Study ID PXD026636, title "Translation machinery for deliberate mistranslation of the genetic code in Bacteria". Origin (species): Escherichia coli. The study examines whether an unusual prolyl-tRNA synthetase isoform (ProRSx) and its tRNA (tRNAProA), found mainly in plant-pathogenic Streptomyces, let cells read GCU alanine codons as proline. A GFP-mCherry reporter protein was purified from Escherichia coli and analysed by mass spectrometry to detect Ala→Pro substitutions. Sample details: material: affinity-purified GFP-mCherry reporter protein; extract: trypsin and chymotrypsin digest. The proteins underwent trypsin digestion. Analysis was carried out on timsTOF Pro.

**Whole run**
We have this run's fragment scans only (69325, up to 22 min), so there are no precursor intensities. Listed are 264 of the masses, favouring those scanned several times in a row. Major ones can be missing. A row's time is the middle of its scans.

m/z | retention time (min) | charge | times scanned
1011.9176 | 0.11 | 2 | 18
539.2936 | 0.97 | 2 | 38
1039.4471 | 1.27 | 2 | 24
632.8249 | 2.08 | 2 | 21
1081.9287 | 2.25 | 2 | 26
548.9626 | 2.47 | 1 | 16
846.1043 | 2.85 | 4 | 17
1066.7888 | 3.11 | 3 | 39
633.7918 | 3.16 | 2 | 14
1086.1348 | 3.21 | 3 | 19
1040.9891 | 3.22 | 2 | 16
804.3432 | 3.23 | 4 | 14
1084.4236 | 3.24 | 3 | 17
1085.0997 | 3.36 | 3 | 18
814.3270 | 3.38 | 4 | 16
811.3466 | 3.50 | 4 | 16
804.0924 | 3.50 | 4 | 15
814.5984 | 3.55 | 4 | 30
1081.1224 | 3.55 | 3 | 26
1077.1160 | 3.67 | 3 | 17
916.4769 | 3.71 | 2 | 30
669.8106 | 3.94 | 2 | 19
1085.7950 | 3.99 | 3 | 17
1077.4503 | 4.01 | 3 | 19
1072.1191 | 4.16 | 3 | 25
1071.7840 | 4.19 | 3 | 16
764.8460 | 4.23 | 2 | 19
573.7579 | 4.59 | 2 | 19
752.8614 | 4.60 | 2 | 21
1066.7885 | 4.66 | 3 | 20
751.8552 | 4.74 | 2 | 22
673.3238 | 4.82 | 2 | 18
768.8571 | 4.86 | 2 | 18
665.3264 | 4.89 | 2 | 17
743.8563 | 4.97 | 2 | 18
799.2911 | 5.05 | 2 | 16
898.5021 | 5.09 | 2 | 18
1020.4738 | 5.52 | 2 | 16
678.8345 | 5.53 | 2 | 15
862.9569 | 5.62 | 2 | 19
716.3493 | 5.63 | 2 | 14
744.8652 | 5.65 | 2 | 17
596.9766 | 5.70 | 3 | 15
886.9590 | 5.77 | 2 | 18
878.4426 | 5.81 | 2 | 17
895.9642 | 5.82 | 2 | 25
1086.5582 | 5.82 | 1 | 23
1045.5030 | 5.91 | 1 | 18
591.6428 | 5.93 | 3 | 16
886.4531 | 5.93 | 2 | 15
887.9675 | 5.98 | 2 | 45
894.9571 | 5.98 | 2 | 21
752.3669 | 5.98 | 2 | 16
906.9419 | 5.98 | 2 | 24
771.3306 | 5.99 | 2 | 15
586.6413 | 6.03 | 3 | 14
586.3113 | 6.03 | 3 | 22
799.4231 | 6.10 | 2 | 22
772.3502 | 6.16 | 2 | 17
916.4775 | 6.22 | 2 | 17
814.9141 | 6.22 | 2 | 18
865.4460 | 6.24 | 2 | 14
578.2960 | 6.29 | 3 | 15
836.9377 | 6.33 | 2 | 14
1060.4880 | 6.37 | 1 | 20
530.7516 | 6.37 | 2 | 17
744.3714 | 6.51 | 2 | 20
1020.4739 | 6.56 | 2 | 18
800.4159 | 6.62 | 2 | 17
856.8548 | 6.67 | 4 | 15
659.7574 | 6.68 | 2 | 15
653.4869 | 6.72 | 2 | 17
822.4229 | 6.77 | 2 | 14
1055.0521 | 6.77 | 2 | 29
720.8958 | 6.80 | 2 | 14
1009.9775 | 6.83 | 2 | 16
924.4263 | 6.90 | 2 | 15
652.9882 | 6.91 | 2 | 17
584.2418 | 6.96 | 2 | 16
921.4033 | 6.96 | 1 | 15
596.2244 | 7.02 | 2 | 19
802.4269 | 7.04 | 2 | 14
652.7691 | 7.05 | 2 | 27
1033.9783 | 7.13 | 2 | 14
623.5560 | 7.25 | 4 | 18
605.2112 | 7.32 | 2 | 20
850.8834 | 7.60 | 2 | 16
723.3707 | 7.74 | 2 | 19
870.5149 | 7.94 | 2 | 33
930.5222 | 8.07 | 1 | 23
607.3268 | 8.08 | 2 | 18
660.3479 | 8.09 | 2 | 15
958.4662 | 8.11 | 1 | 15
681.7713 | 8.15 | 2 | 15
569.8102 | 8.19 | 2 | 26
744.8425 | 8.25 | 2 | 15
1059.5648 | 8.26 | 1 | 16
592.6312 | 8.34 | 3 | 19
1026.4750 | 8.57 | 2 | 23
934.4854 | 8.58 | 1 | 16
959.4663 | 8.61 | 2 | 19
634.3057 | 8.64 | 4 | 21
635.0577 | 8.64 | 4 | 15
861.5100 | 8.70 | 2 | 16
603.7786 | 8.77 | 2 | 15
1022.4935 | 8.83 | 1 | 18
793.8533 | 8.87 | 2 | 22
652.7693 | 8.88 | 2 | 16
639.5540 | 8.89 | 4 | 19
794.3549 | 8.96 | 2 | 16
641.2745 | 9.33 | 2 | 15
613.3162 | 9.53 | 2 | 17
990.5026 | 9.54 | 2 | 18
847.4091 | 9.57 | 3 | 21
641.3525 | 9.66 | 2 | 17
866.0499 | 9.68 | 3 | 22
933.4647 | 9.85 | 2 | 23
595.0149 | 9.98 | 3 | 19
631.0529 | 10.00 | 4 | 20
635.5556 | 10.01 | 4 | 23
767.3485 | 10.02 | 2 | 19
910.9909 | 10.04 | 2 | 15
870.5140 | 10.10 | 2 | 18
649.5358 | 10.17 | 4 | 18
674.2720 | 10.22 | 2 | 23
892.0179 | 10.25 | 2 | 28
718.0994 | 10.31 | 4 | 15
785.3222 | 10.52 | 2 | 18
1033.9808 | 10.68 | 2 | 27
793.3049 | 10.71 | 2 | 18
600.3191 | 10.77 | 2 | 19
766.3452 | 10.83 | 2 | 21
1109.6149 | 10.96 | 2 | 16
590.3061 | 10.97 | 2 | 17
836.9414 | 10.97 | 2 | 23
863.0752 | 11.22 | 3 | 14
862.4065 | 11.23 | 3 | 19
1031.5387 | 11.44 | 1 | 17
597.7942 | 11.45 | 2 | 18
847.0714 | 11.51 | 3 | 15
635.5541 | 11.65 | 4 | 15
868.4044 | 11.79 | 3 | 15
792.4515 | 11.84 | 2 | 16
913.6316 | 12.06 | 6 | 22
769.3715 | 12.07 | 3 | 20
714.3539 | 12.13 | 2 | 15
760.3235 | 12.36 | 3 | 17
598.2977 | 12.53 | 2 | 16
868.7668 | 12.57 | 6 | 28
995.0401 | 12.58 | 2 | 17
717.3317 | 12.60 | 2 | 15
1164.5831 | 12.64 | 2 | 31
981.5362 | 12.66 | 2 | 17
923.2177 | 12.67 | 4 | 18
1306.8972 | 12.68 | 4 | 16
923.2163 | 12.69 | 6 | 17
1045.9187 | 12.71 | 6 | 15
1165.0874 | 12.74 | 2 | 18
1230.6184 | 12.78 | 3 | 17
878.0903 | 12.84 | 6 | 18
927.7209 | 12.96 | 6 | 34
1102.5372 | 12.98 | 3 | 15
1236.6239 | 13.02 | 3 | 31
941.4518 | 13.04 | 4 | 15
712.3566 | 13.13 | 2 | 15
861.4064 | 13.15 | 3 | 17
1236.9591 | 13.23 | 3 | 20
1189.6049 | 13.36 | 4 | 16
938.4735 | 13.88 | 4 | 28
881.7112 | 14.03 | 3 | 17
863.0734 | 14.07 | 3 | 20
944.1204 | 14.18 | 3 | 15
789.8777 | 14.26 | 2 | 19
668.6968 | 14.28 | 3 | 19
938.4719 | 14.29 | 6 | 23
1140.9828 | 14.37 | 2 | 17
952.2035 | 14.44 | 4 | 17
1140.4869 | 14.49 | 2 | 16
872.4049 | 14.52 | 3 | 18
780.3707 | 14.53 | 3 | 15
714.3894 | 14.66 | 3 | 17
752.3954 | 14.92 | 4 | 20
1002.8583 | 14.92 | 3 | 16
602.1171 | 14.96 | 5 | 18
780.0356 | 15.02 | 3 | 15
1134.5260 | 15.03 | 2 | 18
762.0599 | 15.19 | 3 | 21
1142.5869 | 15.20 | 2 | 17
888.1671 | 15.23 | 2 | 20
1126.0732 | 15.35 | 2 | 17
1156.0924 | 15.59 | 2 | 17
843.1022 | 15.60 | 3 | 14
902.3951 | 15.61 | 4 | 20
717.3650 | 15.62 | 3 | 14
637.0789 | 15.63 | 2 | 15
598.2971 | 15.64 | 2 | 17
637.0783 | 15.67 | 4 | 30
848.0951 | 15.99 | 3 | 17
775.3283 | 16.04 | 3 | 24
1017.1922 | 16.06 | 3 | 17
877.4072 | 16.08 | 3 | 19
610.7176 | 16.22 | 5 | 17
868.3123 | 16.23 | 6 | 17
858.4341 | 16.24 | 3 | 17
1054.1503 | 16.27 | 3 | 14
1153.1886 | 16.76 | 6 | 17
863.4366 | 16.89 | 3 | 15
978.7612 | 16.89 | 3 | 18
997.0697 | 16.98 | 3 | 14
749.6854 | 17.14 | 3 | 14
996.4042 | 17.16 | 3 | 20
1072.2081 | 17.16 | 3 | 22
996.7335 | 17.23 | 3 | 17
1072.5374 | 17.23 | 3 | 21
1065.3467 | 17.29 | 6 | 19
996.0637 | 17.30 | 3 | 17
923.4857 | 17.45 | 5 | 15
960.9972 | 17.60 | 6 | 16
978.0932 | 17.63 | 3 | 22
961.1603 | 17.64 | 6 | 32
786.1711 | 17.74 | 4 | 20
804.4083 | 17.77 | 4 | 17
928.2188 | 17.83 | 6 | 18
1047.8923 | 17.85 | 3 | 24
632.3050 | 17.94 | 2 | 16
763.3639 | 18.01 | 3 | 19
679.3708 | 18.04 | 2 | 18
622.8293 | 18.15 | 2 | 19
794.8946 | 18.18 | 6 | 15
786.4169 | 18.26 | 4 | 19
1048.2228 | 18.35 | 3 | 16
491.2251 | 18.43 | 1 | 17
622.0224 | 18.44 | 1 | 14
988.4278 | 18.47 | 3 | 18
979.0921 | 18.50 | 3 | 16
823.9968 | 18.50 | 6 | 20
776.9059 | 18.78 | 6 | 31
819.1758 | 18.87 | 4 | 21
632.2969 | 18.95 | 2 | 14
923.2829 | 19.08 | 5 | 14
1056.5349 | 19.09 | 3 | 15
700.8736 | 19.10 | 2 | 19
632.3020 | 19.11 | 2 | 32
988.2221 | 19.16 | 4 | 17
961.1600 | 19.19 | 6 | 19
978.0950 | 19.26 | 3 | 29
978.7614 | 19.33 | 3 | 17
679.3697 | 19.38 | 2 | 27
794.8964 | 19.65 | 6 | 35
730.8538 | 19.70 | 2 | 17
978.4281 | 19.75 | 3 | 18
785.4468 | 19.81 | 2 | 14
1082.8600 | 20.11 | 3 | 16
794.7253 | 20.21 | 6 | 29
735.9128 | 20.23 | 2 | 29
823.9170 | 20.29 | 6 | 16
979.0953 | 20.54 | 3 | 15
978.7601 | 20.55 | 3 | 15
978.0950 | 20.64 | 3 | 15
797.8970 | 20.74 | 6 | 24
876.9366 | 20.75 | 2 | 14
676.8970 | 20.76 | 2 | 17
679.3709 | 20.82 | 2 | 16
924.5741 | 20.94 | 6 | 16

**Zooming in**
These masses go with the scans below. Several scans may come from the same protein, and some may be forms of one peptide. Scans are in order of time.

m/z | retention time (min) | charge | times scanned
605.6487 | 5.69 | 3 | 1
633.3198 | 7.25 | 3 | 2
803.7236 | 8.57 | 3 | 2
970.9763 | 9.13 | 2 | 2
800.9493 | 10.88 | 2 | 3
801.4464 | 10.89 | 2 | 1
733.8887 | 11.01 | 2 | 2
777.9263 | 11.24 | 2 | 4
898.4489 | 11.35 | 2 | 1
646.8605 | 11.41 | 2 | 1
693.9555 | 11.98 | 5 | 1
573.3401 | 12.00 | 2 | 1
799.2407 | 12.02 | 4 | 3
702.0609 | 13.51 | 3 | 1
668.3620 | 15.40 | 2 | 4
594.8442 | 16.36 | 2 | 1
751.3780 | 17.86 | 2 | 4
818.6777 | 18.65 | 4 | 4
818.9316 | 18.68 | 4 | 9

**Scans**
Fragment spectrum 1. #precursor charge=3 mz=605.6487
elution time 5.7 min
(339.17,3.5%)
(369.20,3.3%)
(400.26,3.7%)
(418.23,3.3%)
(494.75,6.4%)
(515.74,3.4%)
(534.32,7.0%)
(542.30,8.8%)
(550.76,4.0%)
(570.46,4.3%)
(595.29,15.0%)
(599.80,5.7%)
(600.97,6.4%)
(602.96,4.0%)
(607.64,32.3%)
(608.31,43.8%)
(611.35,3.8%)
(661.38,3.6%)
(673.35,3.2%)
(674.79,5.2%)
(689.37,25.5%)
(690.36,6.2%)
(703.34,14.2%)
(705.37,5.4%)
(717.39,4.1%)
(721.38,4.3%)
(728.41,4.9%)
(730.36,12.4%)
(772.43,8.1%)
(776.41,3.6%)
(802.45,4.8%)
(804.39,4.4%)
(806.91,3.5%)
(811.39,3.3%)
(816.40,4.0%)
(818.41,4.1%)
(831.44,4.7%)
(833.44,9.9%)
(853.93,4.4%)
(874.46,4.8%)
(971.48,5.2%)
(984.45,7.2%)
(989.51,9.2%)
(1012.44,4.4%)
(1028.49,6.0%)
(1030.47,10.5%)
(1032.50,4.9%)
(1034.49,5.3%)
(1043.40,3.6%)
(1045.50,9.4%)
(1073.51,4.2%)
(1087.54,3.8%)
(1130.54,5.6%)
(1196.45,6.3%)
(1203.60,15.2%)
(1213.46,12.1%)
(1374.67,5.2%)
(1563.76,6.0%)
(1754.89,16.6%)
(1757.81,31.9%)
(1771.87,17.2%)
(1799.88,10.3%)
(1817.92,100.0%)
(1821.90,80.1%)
Ranking: {"GSFIKYGIDQQETSLK selected as M+1": 0.60, "anything else": 0.40}
Source protein: Uncharacterized oxidoreductase YhhX (yhhX, P46853), if the peptide is right
Fragment annotation: 705.37 is y6 | 816.40 is y7-NH3 | 833.44 is y7

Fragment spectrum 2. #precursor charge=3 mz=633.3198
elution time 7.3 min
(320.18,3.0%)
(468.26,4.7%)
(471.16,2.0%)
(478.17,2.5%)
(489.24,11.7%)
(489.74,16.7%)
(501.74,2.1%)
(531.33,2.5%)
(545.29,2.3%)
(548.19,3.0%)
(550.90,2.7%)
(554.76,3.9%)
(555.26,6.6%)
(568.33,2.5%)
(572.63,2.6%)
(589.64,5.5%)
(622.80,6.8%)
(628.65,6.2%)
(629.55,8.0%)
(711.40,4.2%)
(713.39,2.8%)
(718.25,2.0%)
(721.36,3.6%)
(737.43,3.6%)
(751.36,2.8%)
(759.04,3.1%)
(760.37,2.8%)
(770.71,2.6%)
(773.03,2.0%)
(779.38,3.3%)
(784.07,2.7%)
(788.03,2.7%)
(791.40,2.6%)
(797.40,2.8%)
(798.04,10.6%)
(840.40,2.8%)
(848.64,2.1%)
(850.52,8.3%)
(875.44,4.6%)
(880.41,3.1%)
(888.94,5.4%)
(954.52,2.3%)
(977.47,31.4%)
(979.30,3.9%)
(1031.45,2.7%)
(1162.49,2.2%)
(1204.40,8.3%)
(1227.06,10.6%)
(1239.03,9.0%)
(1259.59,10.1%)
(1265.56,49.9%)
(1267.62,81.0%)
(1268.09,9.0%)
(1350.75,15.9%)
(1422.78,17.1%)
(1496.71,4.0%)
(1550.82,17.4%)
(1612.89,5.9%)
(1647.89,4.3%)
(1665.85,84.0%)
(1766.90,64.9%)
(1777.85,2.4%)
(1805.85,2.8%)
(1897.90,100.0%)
Ranking: {"MTDEAGEDAKLVAVPHSK": 0.90}
Source protein: Inorganic pyrophosphatase (ppa, P0A7B0)
Fragment annotation: 468.26 is y4 | 589.64 is y17^3 | 711.40 is y14^2 | 737.43 is y7 | 850.52 is y8 | 875.44 is y17-NH3^2 | 1350.75 is y13 | 1550.82 is y15 | 1665.85 is y16 | 1766.90 is y17

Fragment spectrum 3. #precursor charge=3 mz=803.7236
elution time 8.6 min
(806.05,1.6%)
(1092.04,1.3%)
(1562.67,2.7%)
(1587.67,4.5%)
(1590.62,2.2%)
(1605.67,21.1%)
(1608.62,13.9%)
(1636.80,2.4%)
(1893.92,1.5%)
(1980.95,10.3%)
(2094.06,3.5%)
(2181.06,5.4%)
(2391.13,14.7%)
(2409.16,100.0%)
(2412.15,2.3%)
Ranking: {"NNSLSQEVQNAQHQREELER": 0.90}
Source protein: Cell division protein ZapB (zapB, P0AF38)
Fragment annotation: 1636.80 is y13 | 1893.92 is y15 | 1980.95 is y16 | 2181.06 is y18 | 2409.16 is precursor

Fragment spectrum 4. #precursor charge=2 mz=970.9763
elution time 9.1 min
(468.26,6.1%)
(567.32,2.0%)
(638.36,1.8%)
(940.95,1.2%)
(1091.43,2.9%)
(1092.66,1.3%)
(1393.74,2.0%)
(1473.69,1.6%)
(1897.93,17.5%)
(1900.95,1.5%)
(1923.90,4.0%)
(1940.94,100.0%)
Ranking: {"MTDEAGEDAK(+43.01)LVAVPHSK": 0.35, "anything else": 0.65}
Source protein: Inorganic pyrophosphatase (ppa, P0A7B0), if the peptide is right
Fragment annotation: 468.26 is y4 | 567.32 is y5 | 638.36 is y6 | 1091.43 is b10 | 1092.66 is y10 | 1393.74 is y13 | 1473.69 is b14 | 1940.94 is precursor

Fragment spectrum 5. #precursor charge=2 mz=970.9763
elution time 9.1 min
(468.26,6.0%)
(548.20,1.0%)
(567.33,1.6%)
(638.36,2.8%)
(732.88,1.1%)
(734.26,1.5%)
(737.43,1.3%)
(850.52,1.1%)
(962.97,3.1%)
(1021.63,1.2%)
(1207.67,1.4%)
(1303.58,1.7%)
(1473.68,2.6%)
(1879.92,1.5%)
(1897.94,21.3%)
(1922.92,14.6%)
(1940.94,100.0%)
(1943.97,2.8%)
Ranking: {"MTDEAGEDAK(+43.01)LVAVPHSK": 0.40, "anything else": 0.60}
Source protein: Inorganic pyrophosphatase (ppa, P0A7B0), if the peptide is right
Fragment annotation: 468.26 is y4 | 548.20 is b5 | 567.33 is y5 | 638.36 is y6 | 734.26 is b7 | 737.43 is y7 | 850.52 is y8 | 1021.63 is y9 | 1207.67 is y11 | 1303.58 is b12 | 1473.68 is b14 | 1940.94 is precursor

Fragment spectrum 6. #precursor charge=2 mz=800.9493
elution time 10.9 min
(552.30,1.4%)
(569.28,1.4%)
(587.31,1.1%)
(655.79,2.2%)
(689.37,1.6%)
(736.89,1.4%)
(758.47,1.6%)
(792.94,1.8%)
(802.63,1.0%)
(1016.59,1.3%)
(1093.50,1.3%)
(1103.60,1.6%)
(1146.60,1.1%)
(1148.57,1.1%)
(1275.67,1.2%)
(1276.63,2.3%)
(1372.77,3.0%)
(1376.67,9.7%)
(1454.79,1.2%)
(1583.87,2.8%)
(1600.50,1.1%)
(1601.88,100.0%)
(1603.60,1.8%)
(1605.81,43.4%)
Ranking: {"IDLLDKVEAEEKAK": 0.60, "anything else": 0.40}
Source protein: GTPase ObgE/CgtA (obgE, P42641) (or a close relative), if the peptide is right
Fragment annotation: 552.30 is b5-H2O | 587.31 is y5-NH3 | 1146.60 is y10 | 1372.77 is y12 | 1454.79 is b13

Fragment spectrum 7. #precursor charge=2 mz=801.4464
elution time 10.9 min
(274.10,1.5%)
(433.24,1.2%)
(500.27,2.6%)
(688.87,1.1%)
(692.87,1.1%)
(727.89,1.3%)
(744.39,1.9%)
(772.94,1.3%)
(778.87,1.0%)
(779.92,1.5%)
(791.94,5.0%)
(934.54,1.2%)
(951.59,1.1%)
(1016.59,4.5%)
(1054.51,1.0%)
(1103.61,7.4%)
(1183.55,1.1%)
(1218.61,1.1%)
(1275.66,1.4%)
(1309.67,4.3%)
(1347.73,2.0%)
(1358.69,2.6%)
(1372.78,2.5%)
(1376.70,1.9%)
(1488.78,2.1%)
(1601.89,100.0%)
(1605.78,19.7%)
Ranking: {"IDLLDKVEAEEKAK selected as M+1": 0.60, "anything else": 0.40}
Source protein: GTPase ObgE/CgtA (obgE, P42641) (or a close relative), if the peptide is right
Fragment annotation: 727.89 is b13^2 | 744.39 is y13^2 | 791.94 is precursor-H2O^2 | 1372.78 is y12

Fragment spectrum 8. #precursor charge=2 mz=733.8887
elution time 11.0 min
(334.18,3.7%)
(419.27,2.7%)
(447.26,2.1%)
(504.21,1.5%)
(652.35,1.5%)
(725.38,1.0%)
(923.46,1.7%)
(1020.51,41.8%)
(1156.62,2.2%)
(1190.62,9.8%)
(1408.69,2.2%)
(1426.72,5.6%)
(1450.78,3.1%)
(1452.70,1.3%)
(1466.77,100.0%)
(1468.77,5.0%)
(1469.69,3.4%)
Ranking: {"YLGLPSEEAFKGR": 0.90}
Source protein: Thioredoxin reductase (trxB, P0A9P5)
Fragment annotation: 334.18 is b3 | 419.27 is a4 | 447.26 is b4 | 652.35 is y12^2 | 725.38 is precursor-NH3^2 | 923.46 is y8 | 1020.51 is y9 | 1190.62 is y11 | 1466.77 is precursor

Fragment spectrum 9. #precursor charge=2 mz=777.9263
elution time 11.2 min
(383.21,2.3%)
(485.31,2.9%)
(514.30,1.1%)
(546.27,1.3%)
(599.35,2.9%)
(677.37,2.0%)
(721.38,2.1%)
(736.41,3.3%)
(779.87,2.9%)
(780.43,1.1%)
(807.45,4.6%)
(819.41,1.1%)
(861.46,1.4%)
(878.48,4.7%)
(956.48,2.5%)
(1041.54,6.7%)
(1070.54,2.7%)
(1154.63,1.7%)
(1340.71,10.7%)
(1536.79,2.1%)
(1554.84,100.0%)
Ranking: {"ITWLYAAHNPQLK": 0.99}
Source protein: Putative carboxymethylenebutenolidase (ysgA, Q8X8L4)
Fragment annotation: 383.21 is b3-H2O | 485.31 is y4 | 514.30 is b4 | 599.35 is y5 | 677.37 is b5 | 721.38 is y12^2 | 736.41 is y6 | 807.45 is y7 | 861.46 is y8-NH3 | 878.48 is y8 | 1041.54 is y9 | 1070.54 is b9 | 1154.63 is y10 | 1340.71 is y11 | 1554.84 is precursor

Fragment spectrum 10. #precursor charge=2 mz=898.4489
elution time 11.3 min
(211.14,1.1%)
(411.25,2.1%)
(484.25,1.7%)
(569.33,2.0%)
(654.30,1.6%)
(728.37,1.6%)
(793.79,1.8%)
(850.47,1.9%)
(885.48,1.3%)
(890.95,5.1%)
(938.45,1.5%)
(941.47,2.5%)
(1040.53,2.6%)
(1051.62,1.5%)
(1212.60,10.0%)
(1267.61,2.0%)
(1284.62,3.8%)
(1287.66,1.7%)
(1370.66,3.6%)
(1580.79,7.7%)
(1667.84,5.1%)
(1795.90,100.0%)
Ranking: {"GASPLSAGDVTNDLSHVR": 0.90}
Source protein: PTS system mannitol-specific EIICBA component (mtlA, P00550)
Fragment annotation: 411.25 is y3 | 938.45 is b11-H2O | 941.47 is y8 | 1212.60 is y11 | 1370.66 is y13 | 1580.79 is y15 | 1667.84 is y16 | 1795.90 is precursor

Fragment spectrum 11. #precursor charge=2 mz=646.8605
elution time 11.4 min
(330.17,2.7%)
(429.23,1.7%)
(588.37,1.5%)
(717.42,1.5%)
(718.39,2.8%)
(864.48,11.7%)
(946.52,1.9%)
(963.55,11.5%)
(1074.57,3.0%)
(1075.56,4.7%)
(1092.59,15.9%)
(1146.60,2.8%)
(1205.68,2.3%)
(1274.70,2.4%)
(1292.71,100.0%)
Ranking: {"SLEVFEKLEAK": 0.99}
Source protein: Cell division protein ZapB (zapB, P0AF38)
Fragment annotation: 330.17 is b3 | 429.23 is b4 | 588.37 is y5 | 717.42 is y6 | 864.48 is y7 | 946.52 is b8 | 963.55 is y8 | 1074.57 is y9-H2O | 1075.56 is b9 | 1092.59 is y9 | 1146.60 is b10 | 1205.68 is y10 | 1292.71 is precursor

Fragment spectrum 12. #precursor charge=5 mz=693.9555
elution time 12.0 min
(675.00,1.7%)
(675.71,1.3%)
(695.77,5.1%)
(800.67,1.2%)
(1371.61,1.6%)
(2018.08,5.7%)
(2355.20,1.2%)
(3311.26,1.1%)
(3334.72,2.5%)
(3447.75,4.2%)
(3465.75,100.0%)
Ranking: {"MHEHATKFETEIIFDHINKVDLQNRPFR": 0.60, "anything else": 0.40}
Source protein: Thioredoxin reductase (trxB, P0A9P5), if the peptide is right
Fragment annotation: 3334.72 is y27 | 3465.75 is precursor

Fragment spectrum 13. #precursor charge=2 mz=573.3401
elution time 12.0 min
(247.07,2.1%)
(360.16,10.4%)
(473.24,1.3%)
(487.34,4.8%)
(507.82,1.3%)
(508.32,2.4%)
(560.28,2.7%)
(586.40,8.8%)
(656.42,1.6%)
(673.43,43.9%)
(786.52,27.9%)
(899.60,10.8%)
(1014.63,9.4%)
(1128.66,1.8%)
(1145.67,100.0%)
Ranking: {"MDIISVALKR": 0.99}
Source protein: Oxygen-insensitive NAD(P)H nitroreductase (nfsB, P38489)
Fragment annotation: 247.07 is b2 | 360.16 is b3 | 473.24 is b4 | 487.34 is y4 | 507.82 is y9^2 | 560.28 is b5 | 586.40 is y5 | 673.43 is y6 | 786.52 is y7 | 899.60 is y8 | 1014.63 is y9 | 1145.67 is precursor

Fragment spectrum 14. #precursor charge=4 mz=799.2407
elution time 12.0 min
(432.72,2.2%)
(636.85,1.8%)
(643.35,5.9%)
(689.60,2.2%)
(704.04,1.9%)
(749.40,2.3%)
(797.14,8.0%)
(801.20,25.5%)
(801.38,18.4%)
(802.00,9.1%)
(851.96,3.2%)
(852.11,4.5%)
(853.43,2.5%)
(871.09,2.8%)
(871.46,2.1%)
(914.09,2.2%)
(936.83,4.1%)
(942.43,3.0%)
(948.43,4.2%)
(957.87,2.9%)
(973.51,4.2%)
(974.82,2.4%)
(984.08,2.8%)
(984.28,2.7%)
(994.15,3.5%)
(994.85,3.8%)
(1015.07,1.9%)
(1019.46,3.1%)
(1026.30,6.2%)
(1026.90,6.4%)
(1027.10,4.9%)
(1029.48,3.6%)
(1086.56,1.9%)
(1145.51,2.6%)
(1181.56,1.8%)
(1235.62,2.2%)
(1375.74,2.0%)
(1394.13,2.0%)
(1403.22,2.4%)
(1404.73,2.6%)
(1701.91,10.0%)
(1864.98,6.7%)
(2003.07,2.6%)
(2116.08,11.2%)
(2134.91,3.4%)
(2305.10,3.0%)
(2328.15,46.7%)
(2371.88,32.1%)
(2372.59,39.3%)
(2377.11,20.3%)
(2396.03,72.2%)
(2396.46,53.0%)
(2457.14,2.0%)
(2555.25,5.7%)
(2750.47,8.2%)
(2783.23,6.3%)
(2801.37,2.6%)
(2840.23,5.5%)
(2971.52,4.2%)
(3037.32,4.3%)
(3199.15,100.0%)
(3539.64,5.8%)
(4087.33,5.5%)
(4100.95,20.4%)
Ranking: unassigned

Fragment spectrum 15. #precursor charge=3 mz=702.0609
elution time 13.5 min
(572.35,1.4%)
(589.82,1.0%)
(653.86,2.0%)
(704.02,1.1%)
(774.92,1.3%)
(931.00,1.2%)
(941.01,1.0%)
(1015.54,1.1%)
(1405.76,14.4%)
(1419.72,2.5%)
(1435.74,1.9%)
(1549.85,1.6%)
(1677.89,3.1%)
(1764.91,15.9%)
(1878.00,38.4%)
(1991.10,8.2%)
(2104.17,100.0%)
Ranking: {"IIISELEKYSQDLATKPR": 0.99}
Source protein: GTPase ObgE/CgtA (obgE, P42641)
Fragment annotation: 572.35 is y5 | 589.82 is y10^2 | 653.86 is y11^2 | 774.92 is y13^2 | 931.00 is y16-NH3^2 | 1015.54 is y9 | 1419.72 is b12 | 1435.74 is y12 | 1677.89 is y14 | 1764.91 is y15 | 1878.00 is y16 | 1991.10 is y17 | 2104.17 is precursor

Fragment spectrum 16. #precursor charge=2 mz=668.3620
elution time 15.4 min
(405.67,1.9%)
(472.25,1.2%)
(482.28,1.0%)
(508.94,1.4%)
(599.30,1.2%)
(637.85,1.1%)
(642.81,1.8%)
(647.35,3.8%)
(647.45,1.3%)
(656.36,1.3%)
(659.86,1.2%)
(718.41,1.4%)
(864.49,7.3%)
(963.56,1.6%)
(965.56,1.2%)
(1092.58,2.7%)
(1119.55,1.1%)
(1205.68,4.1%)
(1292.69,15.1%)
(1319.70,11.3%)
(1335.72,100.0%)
Ranking: {"(+43.01)-SLEVFEKLEAK": 0.40, "anything else": 0.60}
Source protein: Cell division protein ZapB (zapB, P0AF38), if the peptide is right
Fragment annotation: 482.28 is y8^2 | 659.86 is precursor-NH3^2 | 864.49 is y7 | 963.56 is y8 | 1092.58 is y9 | 1205.68 is y10 | 1335.72 is precursor

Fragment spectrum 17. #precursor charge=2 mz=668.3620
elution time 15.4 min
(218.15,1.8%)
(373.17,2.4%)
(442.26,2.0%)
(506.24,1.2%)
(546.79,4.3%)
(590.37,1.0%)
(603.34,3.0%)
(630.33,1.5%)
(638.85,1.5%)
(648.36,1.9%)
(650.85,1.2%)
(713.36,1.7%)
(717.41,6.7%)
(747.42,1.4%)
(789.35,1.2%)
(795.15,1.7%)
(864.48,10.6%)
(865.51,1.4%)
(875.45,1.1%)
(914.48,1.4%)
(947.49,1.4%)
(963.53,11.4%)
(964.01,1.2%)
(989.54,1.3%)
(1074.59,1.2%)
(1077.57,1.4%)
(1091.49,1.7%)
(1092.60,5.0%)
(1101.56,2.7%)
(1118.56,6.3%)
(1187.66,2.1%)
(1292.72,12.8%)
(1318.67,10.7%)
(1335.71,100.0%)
Compared with scan 11, the neutral mass is about 43.00 Da heavier. Shared peaks include scan 11's y6, y7, y8 and y9. Shifted by that mass: that scan's b3 to 373.17, b8 to 989.54, b9 to 1118.56.
Ranking: {"(+43.01)-SLEVFEKLEAK": 0.80, "anything else": 0.20}
Source protein: Cell division protein ZapB (zapB, P0AF38), if the peptide is right
Fragment annotation: 218.15 is y2 | 373.17 is b3 | 442.26 is y4-H2O | 546.79 is y9^2 | 603.34 is y10^2 | 717.41 is y6 | 864.48 is y7 | 963.53 is y8 | 989.54 is b8 | 1074.59 is y9-H2O | 1092.60 is y9 | 1101.56 is b9-NH3 | 1118.56 is b9 | 1187.66 is y10-H2O | 1335.71 is precursor

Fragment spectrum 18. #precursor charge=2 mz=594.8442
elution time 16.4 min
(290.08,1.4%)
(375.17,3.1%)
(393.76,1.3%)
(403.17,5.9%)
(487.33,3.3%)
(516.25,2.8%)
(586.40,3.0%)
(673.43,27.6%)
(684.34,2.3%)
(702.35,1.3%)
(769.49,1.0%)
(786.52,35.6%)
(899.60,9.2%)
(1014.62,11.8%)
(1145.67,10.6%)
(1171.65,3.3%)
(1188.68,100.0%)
Relative to scan 13, the neutral mass is about 43.01 Da heavier. The peaks in common include scan 13's y4, y5, y6, y7, y8 and y9. Shifted by that mass: scan 13's b2 to 290.08, b3 to 403.17, b4 to 516.25.
Ranking: {"(+43.01)-MDIISVALKR": 0.85, "anything else": 0.15}
Source protein: Oxygen-insensitive NAD(P)H nitroreductase (nfsB, P38489)
Fragment annotation: 290.08 is b2 | 375.17 is a3 | 393.76 is y7^2 | 403.17 is b3 | 487.33 is y4 | 516.25 is b4 | 586.40 is y5 | 673.43 is y6 | 684.34 is b6-H2O | 702.35 is b6 | 769.49 is y7-NH3 | 786.52 is y7 | 899.60 is y8 | 1014.62 is y9 | 1188.68 is precursor

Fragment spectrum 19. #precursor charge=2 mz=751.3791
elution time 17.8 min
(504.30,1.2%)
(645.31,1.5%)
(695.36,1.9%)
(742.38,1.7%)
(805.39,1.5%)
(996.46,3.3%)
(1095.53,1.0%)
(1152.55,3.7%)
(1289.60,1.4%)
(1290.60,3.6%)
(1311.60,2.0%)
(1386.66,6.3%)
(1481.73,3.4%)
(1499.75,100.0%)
Ranking: {"TFVREYDSMVVR": 0.60, "anything else": 0.40}
Source protein: Transcription-repair-coupling factor (mfd, P30958), if the peptide is right
Fragment annotation: 504.30 is b4 | 742.38 is precursor-H2O^2

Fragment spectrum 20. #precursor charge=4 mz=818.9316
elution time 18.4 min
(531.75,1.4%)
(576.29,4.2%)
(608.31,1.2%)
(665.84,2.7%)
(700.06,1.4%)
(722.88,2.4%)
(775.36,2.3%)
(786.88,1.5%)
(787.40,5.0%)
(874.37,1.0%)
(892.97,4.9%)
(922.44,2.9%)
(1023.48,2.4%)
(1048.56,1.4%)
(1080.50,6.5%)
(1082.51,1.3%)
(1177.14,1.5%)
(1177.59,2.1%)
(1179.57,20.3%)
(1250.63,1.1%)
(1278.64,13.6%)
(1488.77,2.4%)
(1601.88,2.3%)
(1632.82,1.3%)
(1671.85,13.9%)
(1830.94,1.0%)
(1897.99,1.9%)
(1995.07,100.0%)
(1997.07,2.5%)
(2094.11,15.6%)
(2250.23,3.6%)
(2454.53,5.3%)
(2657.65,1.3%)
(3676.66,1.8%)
Ranking: no confident match

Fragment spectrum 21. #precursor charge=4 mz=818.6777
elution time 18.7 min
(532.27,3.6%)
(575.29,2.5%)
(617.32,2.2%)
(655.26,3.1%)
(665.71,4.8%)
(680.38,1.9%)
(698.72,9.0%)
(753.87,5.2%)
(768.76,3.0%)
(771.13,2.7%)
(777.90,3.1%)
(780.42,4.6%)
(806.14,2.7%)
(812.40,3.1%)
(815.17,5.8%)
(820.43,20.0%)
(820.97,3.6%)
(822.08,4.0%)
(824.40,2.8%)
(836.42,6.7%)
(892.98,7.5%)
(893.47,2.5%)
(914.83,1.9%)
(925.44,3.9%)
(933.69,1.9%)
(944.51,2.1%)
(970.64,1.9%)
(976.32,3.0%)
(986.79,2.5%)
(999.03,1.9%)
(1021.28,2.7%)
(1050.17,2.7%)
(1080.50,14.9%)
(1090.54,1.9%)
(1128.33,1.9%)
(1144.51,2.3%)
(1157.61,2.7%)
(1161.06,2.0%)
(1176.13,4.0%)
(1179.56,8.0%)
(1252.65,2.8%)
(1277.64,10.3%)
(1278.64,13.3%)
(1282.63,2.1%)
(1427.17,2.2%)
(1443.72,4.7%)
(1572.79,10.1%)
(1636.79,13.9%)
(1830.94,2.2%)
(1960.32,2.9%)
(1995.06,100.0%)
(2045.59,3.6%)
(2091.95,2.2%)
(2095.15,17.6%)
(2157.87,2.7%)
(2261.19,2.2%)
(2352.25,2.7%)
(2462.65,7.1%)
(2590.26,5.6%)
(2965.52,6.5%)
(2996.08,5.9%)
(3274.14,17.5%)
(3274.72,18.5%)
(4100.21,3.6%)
Ranking: unassigned

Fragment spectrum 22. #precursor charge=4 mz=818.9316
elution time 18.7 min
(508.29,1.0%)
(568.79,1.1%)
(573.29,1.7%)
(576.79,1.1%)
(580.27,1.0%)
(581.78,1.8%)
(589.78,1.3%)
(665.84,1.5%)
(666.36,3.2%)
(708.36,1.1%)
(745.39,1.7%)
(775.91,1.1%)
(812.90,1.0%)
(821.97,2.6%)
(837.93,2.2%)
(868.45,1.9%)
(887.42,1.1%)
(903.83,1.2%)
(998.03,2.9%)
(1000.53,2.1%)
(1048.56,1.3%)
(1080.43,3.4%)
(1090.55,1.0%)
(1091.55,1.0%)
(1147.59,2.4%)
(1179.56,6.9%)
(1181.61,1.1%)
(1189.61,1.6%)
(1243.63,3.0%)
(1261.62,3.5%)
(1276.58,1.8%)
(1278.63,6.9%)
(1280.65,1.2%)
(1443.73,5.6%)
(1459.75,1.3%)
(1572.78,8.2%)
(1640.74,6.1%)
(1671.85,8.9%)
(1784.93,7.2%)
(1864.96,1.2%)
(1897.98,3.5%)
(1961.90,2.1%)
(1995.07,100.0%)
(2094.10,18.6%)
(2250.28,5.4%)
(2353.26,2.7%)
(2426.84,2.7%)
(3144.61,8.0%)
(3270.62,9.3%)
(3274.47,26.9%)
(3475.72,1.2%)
Ranking: no peptide assigned

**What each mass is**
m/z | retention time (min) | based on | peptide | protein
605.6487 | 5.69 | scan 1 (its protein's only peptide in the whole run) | GSFIKYGIDQQETSLK selected as M+1 (uncertain) | yhhX, if the peptide is right (rests on one peptide)
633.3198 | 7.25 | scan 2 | MTDEAGEDAKLVAVPHSK | ppa
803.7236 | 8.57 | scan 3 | NNSLSQEVQNAQHQREELER | zapB
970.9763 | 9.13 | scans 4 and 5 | MTDEAGEDAK(+43.01)LVAVPHSK (only a guess) | ppa, if the peptide is right
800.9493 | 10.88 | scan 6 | IDLLDKVEAEEKAK (uncertain) | obgE (or a close relative), if the peptide is right
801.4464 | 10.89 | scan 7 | IDLLDKVEAEEKAK selected as M+1 (uncertain) | obgE (or a close relative), if the peptide is right
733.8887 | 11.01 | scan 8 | YLGLPSEEAFKGR | trxB
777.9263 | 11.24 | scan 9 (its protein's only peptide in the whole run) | ITWLYAAHNPQLK | ysgA (rests on one peptide)
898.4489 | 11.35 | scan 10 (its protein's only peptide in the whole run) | GASPLSAGDVTNDLSHVR | mtlA (rests on one peptide)
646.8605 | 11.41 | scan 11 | SLEVFEKLEAK | zapB
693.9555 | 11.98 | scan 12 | MHEHATKFETEIIFDHINKVDLQNRPFR (uncertain) | trxB, if the peptide is right
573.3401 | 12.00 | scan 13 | MDIISVALKR | nfsB
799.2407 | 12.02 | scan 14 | no label | -
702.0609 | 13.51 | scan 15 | IIISELEKYSQDLATKPR | obgE
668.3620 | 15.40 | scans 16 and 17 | (+43.01)-SLEVFEKLEAK (uncertain) | zapB, if the peptide is right
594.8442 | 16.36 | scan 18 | (+43.01)-MDIISVALKR | nfsB
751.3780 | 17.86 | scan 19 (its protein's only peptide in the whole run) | TFVREYDSMVVR (uncertain) | mfd, if the peptide is right (rests on one peptide)
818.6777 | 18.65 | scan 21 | no label | -
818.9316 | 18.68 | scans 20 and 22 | no label | -

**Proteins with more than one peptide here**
- Scans 3 and 11: 2 peptides of Cell division protein ZapB (zapB, P0AF38). These scans cover residues 4-14 and 36-55 of its 81 residues. Scans 16 and 17 may belong here too.